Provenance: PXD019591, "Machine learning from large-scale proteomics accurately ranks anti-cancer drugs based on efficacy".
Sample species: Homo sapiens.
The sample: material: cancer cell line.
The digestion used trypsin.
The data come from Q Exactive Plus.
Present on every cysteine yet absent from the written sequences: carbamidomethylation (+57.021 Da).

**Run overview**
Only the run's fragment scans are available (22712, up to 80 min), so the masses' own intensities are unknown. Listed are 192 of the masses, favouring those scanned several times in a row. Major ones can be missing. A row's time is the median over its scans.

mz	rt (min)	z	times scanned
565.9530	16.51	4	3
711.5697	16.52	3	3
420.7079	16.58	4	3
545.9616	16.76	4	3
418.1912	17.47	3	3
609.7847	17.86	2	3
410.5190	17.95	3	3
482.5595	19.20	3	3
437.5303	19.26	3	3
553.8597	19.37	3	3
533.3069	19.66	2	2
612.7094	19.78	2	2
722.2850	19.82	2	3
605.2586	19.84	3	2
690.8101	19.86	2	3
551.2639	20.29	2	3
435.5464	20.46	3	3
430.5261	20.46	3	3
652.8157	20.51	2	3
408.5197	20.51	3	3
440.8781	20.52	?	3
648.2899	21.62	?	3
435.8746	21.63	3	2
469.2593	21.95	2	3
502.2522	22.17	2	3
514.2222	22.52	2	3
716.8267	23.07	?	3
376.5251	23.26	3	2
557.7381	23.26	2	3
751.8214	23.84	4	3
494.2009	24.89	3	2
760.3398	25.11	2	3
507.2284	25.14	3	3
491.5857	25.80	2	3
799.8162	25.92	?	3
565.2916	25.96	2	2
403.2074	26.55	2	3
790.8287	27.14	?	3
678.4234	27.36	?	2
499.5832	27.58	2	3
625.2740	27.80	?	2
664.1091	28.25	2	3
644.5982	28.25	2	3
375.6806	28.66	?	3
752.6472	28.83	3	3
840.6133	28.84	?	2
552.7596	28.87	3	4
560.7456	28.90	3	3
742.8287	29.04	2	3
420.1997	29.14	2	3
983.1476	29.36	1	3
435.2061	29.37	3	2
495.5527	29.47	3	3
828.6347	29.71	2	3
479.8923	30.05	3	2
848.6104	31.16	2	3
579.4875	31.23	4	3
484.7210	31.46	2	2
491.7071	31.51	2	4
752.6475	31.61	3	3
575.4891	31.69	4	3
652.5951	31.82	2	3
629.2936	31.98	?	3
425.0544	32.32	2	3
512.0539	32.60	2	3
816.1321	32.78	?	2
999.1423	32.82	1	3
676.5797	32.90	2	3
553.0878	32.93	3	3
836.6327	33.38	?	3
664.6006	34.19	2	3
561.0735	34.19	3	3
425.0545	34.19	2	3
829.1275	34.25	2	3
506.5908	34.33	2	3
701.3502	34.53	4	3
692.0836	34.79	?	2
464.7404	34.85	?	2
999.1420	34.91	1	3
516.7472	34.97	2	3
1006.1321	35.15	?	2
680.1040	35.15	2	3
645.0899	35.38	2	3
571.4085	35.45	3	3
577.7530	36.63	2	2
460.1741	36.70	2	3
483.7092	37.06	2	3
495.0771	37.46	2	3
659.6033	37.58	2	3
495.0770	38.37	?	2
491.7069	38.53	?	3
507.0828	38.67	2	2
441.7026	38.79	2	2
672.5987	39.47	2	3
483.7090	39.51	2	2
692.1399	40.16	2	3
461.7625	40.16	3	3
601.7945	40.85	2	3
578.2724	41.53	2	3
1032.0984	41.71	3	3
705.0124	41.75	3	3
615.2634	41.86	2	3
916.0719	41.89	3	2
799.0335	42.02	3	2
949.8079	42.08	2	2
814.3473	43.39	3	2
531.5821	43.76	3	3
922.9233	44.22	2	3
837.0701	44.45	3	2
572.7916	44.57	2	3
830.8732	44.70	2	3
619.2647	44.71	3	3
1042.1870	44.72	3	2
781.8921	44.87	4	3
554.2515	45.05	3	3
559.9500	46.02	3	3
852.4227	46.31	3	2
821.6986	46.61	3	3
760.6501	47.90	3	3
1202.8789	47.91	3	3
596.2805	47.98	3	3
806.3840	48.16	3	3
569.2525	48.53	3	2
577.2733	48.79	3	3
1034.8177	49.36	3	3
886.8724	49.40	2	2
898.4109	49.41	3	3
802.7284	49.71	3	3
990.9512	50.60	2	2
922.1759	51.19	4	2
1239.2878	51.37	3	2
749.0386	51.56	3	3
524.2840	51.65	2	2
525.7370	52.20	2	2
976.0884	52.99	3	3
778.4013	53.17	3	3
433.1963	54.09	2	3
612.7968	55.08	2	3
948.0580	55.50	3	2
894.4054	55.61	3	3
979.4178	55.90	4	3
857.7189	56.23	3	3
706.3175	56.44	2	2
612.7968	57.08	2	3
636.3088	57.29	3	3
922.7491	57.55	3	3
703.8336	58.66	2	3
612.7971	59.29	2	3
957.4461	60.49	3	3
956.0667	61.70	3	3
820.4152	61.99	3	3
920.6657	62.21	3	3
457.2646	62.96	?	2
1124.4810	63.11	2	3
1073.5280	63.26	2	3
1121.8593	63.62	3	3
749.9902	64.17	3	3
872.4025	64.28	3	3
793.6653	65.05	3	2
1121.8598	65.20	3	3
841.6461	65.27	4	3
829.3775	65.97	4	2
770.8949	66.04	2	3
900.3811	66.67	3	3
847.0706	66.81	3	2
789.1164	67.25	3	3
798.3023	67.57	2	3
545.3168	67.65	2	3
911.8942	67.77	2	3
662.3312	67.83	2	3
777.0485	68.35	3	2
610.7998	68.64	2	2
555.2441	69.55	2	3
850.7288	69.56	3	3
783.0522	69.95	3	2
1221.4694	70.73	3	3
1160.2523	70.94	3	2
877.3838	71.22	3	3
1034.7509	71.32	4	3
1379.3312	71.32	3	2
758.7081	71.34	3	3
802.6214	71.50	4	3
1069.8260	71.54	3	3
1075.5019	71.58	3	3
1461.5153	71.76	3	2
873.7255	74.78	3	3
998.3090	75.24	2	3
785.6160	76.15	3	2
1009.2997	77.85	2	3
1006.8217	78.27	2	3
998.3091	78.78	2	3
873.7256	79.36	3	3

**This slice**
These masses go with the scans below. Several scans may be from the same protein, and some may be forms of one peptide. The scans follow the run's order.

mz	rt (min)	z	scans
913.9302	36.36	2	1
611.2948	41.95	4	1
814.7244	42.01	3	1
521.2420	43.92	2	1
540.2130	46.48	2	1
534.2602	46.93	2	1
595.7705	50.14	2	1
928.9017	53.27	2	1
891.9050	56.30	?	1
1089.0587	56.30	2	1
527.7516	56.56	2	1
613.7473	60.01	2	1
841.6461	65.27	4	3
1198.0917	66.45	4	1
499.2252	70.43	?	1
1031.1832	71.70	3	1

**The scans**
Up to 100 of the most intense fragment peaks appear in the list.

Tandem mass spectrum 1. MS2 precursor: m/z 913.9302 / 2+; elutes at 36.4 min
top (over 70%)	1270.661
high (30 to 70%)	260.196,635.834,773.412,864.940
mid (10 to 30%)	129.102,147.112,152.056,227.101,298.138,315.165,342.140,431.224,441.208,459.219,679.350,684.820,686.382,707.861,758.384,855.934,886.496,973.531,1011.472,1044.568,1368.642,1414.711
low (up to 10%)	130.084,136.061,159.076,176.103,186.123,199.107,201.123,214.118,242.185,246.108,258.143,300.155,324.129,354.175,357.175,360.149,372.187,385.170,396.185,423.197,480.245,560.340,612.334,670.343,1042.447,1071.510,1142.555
Labelled peaks: y1 at 147.112, y2 at 260.196, y5 at 560.340, y10 at 1071.510, y13 at 1368.642, y13(2+) at 684.820, b3 at 214.118, b4 at 315.165, b5 at 372.187, b6 at 459.219, y1-18 at 129.102, y1-17 at 130.084, y2-18 at 242.185, y7-98 at 686.382, y8-98 at 773.412, y9-98 at 886.496, y10-98 at 973.531, y11-98 at 1044.568, y13-98 at 1270.661, y13-98(2+) at 635.834, y14-98(2+) at 679.350, y15-98 at 1414.711, y15-98(2+) at 707.861, y16-98(2+) at 758.384, b5-18 at 354.175, b6-18 at 441.208, a3 at 186.123, a6 at 431.224, precursor-98(2+) at 864.940, internal-TG at 159.076, internal-PE-28 at 199.107, internal-VT at 201.123, internal-PE at 227.101, internal-TGS at 246.108, internal-GVT at 258.143, internal-PEA at 298.138, internal-SPEA at 385.170
Possible identities: {"GGVTGSPEASISGS[Phospho]KGDLK": "90%", "GGVTGSPEASIS[Phospho]GSKGDLK": "10%"}
The fragments leave the site open.

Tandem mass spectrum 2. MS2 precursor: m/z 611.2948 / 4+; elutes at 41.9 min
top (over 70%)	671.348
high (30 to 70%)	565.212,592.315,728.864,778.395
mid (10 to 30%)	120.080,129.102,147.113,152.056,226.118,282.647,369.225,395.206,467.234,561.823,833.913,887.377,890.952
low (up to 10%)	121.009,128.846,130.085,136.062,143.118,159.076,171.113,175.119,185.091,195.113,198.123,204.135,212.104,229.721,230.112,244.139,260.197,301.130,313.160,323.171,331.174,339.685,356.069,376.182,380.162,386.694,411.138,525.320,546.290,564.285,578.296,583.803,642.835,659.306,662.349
Labelled peaks: y1 at 175.119, y3 at 369.225, y4 at 525.320, y10(2+) at 592.315, y10(3+) at 395.206, y11(2+) at 642.835, y12(2+) at 671.348, y13(2+) at 728.864, y14(2+) at 778.395, y16(2+) at 890.952, b2 at 244.139, b3 at 411.138, b5 at 565.212, b7(2+) at 380.162, b8 at 887.377, y10-17(2+) at 583.803, y12-18(2+) at 662.349, y15-17(2+) at 833.913, b3-98 at 313.160, b5-98 at 467.234, b6-98 at 564.285, b6-98(2+) at 282.647, b7-98(2+) at 331.174, internal-GT at 159.076, internal-PP at 195.113, internal-PQ-28 at 198.123, internal-PQ at 226.118, internal-PPQ at 323.171, internal-PTMSLE at 659.306
Possible identities: {"SRS[Phospho]PGPPQVDGTPTMSLERPPR": "95%"}

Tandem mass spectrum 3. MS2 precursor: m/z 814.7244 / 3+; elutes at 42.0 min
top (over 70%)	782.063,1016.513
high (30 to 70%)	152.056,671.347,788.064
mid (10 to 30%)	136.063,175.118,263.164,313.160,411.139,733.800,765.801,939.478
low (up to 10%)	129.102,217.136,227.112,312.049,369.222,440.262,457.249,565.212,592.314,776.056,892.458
The same neutral mass as scan 2, at another charge and at about the same time. Recurring here: that scan's b3, b5, y1, y3, y10(2+) and y12(2+).
Labelled peaks: y1 at 175.118, y3 at 369.222, y4(2+) at 263.164, y10(2+) at 592.314, y12(2+) at 671.347, y17(2+) at 939.478, y19(2+) at 1016.513, b3 at 411.139, b5 at 565.212, b2-17 at 227.112, b3-98 at 313.160, precursor-98(3+) at 782.063
Possible identities: {"SRS[Phospho]PGPPQVDGTPTMSLERPPR": "90%"}

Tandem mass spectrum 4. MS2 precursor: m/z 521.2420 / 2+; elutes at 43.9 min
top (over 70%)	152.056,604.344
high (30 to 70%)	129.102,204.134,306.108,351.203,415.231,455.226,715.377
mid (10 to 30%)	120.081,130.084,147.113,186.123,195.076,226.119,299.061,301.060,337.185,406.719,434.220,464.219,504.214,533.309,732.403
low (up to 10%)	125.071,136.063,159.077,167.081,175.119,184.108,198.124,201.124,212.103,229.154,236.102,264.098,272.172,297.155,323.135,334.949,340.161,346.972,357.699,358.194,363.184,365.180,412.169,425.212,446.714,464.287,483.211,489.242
Labelled peaks: y1 at 147.113, y2 at 204.134, y3 at 351.203, y4 at 464.287, y8(2+) at 464.219, b2 at 212.103, b3 at 340.161, y1-18 at 129.102, y1-17 at 130.084, y2-18 at 186.123, y5-98 at 533.309, y6-98 at 604.344, y7-98 at 732.403, y8-98(2+) at 415.231, b2-17 at 195.076, b3-17 at 323.135, a2 at 184.108, internal-PQ-28 at 198.124, internal-PQ at 226.119, internal-PQA at 297.155, imm F at 120.081
Possible identities: {"NPQAS[Phospho]LFGK": "99%"}

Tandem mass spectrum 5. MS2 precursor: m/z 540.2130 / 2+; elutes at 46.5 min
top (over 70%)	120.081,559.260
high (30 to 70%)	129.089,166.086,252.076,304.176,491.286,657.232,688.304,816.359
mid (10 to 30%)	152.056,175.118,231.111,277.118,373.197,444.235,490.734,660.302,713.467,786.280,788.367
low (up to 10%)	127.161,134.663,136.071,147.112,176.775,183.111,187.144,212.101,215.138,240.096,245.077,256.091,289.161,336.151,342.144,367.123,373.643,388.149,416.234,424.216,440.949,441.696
Labelled peaks: y1 at 166.086, b2 at 304.176, b5 at 657.232, b6 at 786.280, y2-17 at 277.118, b3-98 at 373.197, b4-98 at 444.235, b5-98 at 559.260, b6-98 at 688.304, b7-98 at 816.359, internal-DE at 245.077, imm F at 120.081
Possible identities: {"RFS[Phospho]ADEQF": "99%"}

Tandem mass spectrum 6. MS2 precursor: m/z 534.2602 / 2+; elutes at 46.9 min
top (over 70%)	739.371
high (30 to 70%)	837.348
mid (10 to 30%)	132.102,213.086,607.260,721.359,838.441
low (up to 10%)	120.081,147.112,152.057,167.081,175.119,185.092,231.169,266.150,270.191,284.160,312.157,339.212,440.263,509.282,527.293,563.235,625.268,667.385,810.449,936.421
Labelled peaks: y1 at 132.102, y2 at 231.169, b2 at 270.191, b5 at 625.268, b7 at 837.348, b8 at 936.421, b3-98 at 339.212, b4-98 at 440.263, b5-98 at 527.293, b5-18 at 607.260, b7-98 at 739.371, b8-98 at 838.441, internal-SP-18 at 167.081, internal-SP at 185.092, internal-PD at 213.086, internal-PDV at 312.157
Possible identities: {"RLS[Phospho]TSPDVI": "80%", "RLSTS[Phospho]PDVI": "10%", "RLST[Phospho]SPDVI": "5%"}
The fragments leave the site open.

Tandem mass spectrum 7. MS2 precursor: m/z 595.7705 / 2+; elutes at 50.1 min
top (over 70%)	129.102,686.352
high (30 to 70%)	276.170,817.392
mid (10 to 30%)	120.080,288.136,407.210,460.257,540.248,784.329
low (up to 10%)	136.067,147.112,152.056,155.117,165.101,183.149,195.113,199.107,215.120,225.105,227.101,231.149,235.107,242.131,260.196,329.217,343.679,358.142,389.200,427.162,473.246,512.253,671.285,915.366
Labelled peaks: y1 at 147.112, y2 at 260.196, y6 at 784.329, y7 at 915.366, b2 at 276.170, b3 at 407.210, y1-18 at 129.102, y3-98 at 329.217, y4-98 at 460.257, y6-98 at 686.352, y6-98(2+) at 343.679, y7-98 at 817.392, y8-98(2+) at 473.246, b3-18 at 389.200, internal-PE-28 at 199.107, internal-PE at 227.101, internal-MPE at 358.142, imm F at 120.080
Possible identities: {"FKMPEMS[Phospho]IK": "99%"}

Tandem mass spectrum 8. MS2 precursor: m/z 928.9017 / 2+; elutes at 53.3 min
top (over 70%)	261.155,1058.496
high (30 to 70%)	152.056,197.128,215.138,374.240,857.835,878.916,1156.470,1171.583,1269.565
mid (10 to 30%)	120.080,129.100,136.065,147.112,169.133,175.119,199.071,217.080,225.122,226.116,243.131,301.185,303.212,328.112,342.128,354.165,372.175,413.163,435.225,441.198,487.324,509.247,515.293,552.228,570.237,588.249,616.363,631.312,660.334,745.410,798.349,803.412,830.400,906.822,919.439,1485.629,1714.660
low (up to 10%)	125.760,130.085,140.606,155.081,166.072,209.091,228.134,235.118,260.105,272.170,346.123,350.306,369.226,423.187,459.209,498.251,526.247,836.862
Labelled peaks: y1 at 147.112, y2 at 261.155, y3 at 374.240, y4 at 487.324, y5 at 616.363, y6 at 745.410, y9 at 1156.470, y10 at 1269.565, y12 at 1485.629, b2 at 243.131, b3 at 372.175, b4 at 459.209, b5 at 588.249, y1-18 at 129.100, y1-17 at 130.085, y9-98 at 1058.496, y10-98 at 1171.583, b2-18 at 225.122, b3-18 at 354.165, b4-18 at 441.198, b5-18 at 570.237, b7-18 at 798.349, a2 at 215.138, internal-ES-18 at 199.071, internal-ES at 217.080, internal-IN at 228.134, internal-ESE-18 at 328.112, internal-ESE at 346.123
Possible identities: {"EIESEIDS[Phospho]EEELINK": "99%"}

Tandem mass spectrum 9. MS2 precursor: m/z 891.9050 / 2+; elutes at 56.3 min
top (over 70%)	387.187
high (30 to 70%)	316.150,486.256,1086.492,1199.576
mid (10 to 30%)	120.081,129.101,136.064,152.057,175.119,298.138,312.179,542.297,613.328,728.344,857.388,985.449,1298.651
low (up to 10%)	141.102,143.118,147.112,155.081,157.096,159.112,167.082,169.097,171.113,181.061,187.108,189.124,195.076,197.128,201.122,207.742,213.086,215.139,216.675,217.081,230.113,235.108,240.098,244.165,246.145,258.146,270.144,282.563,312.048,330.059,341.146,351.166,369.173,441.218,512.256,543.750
Labelled peaks: y1 at 175.119, y2 at 312.179, y3 at 441.218, y4 at 512.256, b2 at 217.081, b3 at 316.150, b4 at 387.187, b5 at 486.256, y6-98 at 728.344, y7-98 at 857.388, y8-98 at 985.449, y9-98 at 1086.492, y9-98(2+) at 543.750, y10-98 at 1199.576, y11-98 at 1298.651, b3-18 at 298.138, b4-18 at 369.173, internal-VA-28 at 143.118, internal-SV-28 at 159.112, internal-SV-18 at 169.097, internal-VA at 171.113, internal-SV at 187.108, internal-LT-18 at 197.128, internal-LT at 215.139, internal-TQ at 230.113, internal-SVA at 258.146, imm F at 120.081
Possible identities: {"[Acetyl]-SSVAVLTQES[Phospho]FAEHR": "99%"}

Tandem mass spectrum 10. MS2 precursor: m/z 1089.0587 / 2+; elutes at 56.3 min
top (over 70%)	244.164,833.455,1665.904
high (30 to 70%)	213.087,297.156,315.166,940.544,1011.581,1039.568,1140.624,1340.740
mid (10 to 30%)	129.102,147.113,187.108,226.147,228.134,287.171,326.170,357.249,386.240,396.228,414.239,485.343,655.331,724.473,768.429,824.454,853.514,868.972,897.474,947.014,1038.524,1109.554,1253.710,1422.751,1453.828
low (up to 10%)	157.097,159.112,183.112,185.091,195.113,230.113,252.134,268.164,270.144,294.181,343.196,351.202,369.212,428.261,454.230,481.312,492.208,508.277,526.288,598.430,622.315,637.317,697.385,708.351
Labelled peaks: y1 at 147.113, y2 at 244.164, y3 at 357.249, y4 at 485.343, y5 at 598.430, y9 at 1038.524, y10 at 1109.554, b2 at 187.108, b4 at 343.196, b5 at 414.239, y1-18 at 129.102, y7-98 at 724.473, y8-98 at 853.514, y9-98 at 940.544, y10-98 at 1011.581, y11-98 at 1140.624, y12-98 at 1253.710, y13-98 at 1340.740, y14-98 at 1453.828, y16-98 at 1665.904, y16-98(2+) at 833.455, y17-98(2+) at 868.972, y18-98(2+) at 897.474, y19-98(2+) at 947.014, b3-18 at 268.164, b5-18 at 396.228, a2 at 159.112, a5 at 386.240, internal-VG at 157.097, internal-PD-28 at 185.091, internal-PD at 213.087, internal-VGA at 228.134, internal-SVGA at 315.166, internal-PDL at 326.170, internal-PDLSL at 526.288, internal-PDLSLE at 655.331
Possible identities: {"VSVGAPDLSLEASEGS[Phospho]IKLPK": "95%"}

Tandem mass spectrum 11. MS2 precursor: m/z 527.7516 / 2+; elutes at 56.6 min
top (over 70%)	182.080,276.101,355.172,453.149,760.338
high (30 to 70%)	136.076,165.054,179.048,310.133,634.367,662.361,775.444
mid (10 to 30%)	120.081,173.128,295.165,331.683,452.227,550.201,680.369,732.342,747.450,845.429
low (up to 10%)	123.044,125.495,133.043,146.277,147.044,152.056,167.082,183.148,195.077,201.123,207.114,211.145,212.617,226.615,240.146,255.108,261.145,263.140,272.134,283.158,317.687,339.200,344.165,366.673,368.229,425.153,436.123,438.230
Labelled peaks: y1 at 182.080, y2 at 295.165, b2 at 272.134, b3 at 453.149, b4 at 550.201, b6 at 760.338, b2-17 at 255.108, b3-98 at 355.172, b3-17 at 436.123, b4-98 at 452.227, b4-98(2+) at 226.615, b6-98 at 662.361, b6-98(2+) at 331.683, b7-98 at 775.444, a3 at 425.153, a6 at 732.342, internal-PL-28 at 183.148, internal-PL at 211.145, imm Y at 136.076
Possible identities: {"DRT[Phospho]PPLLY": "99%"}

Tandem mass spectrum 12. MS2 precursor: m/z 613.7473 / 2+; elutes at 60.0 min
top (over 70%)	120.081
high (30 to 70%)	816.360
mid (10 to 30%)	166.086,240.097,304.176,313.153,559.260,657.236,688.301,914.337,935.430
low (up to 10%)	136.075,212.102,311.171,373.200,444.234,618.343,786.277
Relative to scan 5, this peptide measures about 147.07 Da heavier. Shared peaks include scan 5's b2, b5, b6 and y1.
Labelled peaks: y1 at 166.086, y2 at 313.153, b2 at 304.176, b5 at 657.236, b6 at 786.277, b7 at 914.337, b3-98 at 373.200, b4-98 at 444.234, b5-98 at 559.260, b6-98 at 688.301, b7-98 at 816.360, imm F at 120.081
Possible identities: {"RFS[Phospho]ADEQFF": "99%"}

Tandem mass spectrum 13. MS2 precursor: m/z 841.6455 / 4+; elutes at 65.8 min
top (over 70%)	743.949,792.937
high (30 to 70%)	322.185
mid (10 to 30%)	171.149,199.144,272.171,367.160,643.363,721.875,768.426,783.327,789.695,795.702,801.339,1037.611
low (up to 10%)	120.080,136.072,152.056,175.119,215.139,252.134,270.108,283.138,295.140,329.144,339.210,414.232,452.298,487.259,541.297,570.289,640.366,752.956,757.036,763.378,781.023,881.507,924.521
Labelled peaks: nothing assigned
Possible identities: no reliable match

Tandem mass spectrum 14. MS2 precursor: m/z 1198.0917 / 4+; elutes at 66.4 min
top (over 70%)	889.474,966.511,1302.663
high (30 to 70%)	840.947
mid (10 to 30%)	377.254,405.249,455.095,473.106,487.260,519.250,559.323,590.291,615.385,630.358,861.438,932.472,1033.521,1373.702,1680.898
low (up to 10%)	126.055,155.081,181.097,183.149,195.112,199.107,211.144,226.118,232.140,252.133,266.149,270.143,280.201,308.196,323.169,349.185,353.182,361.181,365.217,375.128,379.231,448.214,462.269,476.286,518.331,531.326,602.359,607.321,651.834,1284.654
Labelled peaks: nothing assigned
Possible identities: unidentified

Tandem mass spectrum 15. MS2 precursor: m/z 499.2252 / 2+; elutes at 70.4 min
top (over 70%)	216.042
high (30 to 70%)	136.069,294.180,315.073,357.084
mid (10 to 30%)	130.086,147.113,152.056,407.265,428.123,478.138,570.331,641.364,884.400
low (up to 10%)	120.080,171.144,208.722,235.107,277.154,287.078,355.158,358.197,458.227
Labelled peaks: y1 at 147.113, y2 at 294.180, y3 at 407.265, y4 at 570.331, y5 at 641.364, y6 at 884.400, b2 at 357.084, b3 at 428.123, y1-17 at 130.086, y2-17 at 277.154, internal-AY at 235.107, internal-Y[Phospho]A-28 at 287.078, internal-Y[Phospho]A at 315.073, internal-Y[Phospho]AY at 478.138, imm F at 120.080, imm Y(ph) at 216.042
Possible identities: {"[Acetyl]-AY[Phospho]AYLFK": "99%"}

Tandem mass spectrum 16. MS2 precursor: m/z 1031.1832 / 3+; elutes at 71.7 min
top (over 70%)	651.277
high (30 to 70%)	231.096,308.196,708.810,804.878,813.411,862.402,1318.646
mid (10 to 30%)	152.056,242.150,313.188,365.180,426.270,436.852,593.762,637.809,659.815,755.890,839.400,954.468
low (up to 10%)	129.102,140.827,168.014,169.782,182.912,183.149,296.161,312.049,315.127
Labelled peaks: y2 at 231.096, y9 at 954.468, y13(2+) at 708.810, y16(2+) at 862.402, b2 at 242.150, b3 at 313.188, b4 at 426.270, y8-18 at 839.400, y12-18(2+) at 651.277, y13-98 at 1318.646, y13-98(2+) at 659.815, y15-18(2+) at 804.878, y16-98(2+) at 813.411, b3-17 at 296.161, internal-PPL at 308.196, internal-AQD at 315.127
Possible identities: {"LQALLQDLSEVSAPPLPPTS[Phospho]PGRDVAQDP": "75%", "LQALLQDLSEVSAPPLPPT[Phospho]SPGRDVAQDP": "15%"}
The fragments leave the site open.

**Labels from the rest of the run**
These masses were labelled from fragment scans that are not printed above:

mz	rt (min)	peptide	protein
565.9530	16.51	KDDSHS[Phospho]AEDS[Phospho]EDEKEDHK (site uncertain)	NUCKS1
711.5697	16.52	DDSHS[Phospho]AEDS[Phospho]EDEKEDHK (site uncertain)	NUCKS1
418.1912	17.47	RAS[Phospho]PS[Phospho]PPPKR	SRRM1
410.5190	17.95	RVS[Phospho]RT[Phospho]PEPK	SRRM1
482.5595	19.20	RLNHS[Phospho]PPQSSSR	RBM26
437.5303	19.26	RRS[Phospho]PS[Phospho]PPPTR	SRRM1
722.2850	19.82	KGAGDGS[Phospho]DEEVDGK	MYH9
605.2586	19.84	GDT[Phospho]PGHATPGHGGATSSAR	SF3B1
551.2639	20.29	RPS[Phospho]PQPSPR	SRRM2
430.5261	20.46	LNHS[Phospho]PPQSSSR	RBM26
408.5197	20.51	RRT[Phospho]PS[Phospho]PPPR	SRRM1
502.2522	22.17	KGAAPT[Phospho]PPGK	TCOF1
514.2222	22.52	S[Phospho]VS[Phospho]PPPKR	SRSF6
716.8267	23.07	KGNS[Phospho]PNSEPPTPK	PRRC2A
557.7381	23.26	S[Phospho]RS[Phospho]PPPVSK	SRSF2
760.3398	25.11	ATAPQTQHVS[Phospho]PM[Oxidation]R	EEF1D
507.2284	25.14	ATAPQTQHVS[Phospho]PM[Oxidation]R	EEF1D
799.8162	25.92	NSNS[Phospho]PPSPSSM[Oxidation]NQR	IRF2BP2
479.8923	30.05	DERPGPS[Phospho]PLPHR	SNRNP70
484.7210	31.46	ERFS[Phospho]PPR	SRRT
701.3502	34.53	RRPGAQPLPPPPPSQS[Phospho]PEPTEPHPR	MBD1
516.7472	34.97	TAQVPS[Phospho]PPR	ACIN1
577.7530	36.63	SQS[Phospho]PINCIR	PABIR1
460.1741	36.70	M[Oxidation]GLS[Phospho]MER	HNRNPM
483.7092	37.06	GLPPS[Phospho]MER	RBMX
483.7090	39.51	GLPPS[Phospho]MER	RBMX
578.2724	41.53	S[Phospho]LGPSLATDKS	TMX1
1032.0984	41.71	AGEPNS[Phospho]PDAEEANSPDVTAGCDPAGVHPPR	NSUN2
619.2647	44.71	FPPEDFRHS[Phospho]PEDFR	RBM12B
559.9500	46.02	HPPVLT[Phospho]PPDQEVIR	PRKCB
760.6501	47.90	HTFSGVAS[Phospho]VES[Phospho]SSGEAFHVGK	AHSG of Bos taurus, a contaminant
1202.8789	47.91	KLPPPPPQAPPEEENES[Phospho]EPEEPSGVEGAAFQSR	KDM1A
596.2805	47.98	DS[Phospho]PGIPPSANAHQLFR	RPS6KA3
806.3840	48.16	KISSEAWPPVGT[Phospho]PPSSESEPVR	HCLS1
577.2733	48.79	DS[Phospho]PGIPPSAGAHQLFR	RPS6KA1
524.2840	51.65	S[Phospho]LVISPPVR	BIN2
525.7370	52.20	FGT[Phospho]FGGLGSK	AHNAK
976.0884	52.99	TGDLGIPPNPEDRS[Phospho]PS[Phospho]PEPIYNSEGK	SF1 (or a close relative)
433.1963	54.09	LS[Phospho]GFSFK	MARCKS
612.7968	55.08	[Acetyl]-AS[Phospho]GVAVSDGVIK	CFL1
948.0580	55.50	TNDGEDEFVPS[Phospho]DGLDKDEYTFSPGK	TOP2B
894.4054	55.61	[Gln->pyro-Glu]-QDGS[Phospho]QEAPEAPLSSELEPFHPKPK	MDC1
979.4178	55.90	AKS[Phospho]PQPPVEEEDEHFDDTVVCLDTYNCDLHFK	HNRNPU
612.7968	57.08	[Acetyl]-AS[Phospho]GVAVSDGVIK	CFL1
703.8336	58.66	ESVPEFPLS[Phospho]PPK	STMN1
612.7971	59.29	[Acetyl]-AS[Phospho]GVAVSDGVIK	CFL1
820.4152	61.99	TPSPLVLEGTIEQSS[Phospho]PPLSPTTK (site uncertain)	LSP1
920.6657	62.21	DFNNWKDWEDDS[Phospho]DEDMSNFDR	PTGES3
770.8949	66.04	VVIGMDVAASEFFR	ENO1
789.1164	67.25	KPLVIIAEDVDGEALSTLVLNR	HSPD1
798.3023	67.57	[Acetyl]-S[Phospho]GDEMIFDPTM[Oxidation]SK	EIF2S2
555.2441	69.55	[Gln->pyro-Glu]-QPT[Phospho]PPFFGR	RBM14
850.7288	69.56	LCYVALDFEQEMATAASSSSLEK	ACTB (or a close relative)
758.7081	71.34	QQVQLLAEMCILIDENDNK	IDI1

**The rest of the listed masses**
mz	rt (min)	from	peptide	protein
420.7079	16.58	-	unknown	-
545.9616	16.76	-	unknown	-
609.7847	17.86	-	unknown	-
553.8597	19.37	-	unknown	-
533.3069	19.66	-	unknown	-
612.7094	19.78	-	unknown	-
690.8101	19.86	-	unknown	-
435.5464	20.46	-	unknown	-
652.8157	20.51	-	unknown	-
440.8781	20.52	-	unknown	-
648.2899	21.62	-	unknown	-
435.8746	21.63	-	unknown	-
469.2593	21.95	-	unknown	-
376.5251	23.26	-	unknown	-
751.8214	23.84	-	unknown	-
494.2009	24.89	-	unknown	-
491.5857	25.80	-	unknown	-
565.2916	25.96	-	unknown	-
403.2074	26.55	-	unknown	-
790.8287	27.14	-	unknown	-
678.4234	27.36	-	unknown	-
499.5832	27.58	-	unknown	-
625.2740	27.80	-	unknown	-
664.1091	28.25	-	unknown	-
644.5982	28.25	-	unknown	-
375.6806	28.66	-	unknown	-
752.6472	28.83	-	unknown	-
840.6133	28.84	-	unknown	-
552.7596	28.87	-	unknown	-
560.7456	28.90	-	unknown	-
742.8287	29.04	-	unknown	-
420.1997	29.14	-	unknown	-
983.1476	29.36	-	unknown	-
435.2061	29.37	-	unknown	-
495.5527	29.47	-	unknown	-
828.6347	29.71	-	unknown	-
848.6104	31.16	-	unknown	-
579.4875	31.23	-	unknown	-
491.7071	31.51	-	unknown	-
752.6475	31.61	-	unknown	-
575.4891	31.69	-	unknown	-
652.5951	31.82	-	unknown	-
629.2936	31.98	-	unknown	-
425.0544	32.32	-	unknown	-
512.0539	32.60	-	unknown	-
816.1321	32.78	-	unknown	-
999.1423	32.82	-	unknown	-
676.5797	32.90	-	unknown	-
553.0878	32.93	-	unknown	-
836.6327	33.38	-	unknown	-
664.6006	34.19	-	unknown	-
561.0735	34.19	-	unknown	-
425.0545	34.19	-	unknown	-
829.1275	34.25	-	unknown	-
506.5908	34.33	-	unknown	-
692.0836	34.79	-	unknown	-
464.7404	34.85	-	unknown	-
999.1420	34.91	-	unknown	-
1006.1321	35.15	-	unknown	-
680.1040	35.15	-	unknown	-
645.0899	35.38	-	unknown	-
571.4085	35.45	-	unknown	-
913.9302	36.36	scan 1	GGVTGSPEASISGS[Phospho]KGDLK (site uncertain)	AHNAK
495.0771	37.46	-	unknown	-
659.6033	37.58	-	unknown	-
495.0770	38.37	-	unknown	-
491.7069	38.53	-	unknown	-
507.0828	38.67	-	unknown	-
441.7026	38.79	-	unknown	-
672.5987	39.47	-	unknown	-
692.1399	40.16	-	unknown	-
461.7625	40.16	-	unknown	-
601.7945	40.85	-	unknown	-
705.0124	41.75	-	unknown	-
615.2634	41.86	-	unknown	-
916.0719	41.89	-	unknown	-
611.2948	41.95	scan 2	SRS[Phospho]PGPPQVDGTPTMSLERPPR	PIK3AP1
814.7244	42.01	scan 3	SRS[Phospho]PGPPQVDGTPTMSLERPPR	PIK3AP1
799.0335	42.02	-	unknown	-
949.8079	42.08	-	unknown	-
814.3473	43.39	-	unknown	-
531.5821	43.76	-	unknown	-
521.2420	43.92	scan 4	NPQAS[Phospho]LFGK	TYK2
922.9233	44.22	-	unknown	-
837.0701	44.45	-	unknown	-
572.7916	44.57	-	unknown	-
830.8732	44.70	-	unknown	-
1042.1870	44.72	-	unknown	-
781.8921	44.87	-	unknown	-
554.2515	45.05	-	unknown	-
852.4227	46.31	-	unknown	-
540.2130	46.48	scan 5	RFS[Phospho]ADEQF	PHKA2
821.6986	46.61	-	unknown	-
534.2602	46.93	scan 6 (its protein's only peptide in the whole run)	RLS[Phospho]TSPDVI (site uncertain)	UBE2J1 (rests on one peptide)
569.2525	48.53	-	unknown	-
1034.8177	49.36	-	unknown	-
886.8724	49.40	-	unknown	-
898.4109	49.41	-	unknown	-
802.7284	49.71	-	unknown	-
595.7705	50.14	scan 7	FKMPEMS[Phospho]IK	AHNAK
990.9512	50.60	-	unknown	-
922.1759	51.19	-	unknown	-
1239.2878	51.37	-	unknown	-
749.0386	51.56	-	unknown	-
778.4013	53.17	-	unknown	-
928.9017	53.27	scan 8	EIESEIDS[Phospho]EEELINK	MCM6
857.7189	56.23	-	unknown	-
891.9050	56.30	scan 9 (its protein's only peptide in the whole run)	[Acetyl]-SSVAVLTQES[Phospho]FAEHR	HDLBP (rests on one peptide)
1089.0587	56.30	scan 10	VSVGAPDLSLEASEGS[Phospho]IKLPK	AHNAK
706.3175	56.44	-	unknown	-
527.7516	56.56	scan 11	DRT[Phospho]PPLLY	RBM15
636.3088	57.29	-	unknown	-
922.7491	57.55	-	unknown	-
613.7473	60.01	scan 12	RFS[Phospho]ADEQFF	PHKA2
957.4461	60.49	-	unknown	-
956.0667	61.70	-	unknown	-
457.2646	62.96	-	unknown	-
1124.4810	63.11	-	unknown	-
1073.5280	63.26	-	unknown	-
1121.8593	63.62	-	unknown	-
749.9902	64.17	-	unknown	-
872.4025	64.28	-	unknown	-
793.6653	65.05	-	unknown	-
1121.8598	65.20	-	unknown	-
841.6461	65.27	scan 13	unknown	-
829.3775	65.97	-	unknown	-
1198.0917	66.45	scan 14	unknown	-
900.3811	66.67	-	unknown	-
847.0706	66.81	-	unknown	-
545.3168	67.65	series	likely an ethoxylated polymer, in a series with steps of C2H4O	-
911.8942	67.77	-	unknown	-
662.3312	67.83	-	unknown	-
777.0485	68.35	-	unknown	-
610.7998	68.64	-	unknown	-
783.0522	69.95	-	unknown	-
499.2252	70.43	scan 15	[Acetyl]-AY[Phospho]AYLFK	RAB2A
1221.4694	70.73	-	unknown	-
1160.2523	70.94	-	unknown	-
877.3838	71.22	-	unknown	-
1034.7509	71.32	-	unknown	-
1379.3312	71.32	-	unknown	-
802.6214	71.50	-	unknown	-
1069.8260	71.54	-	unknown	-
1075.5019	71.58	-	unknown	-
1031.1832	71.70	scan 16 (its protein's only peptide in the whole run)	LQALLQDLSEVSAPPLPPTS[Phospho]PGRDVAQDP (site uncertain)	HEXD (rests on one peptide)
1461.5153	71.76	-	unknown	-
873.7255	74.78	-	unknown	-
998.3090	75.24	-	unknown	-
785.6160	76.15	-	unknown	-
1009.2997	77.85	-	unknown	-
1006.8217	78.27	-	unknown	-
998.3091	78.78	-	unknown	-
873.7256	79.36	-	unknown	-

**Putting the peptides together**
- Scans 1, 7 and 10: 3 peptides of Neuroblast differentiation-associated protein AHNAK (AHNAK, Q09666). These scans cover residues 1439-1447, 5385-5405 and 5726-5744 of its 5890 residues.
- Scans 5 and 12: 2 peptides of Phosphorylase b kinase regulatory subunit alpha, liver isoform (PHKA2, P46019). These scans cover residues 1013-1021 of its 1235 residues.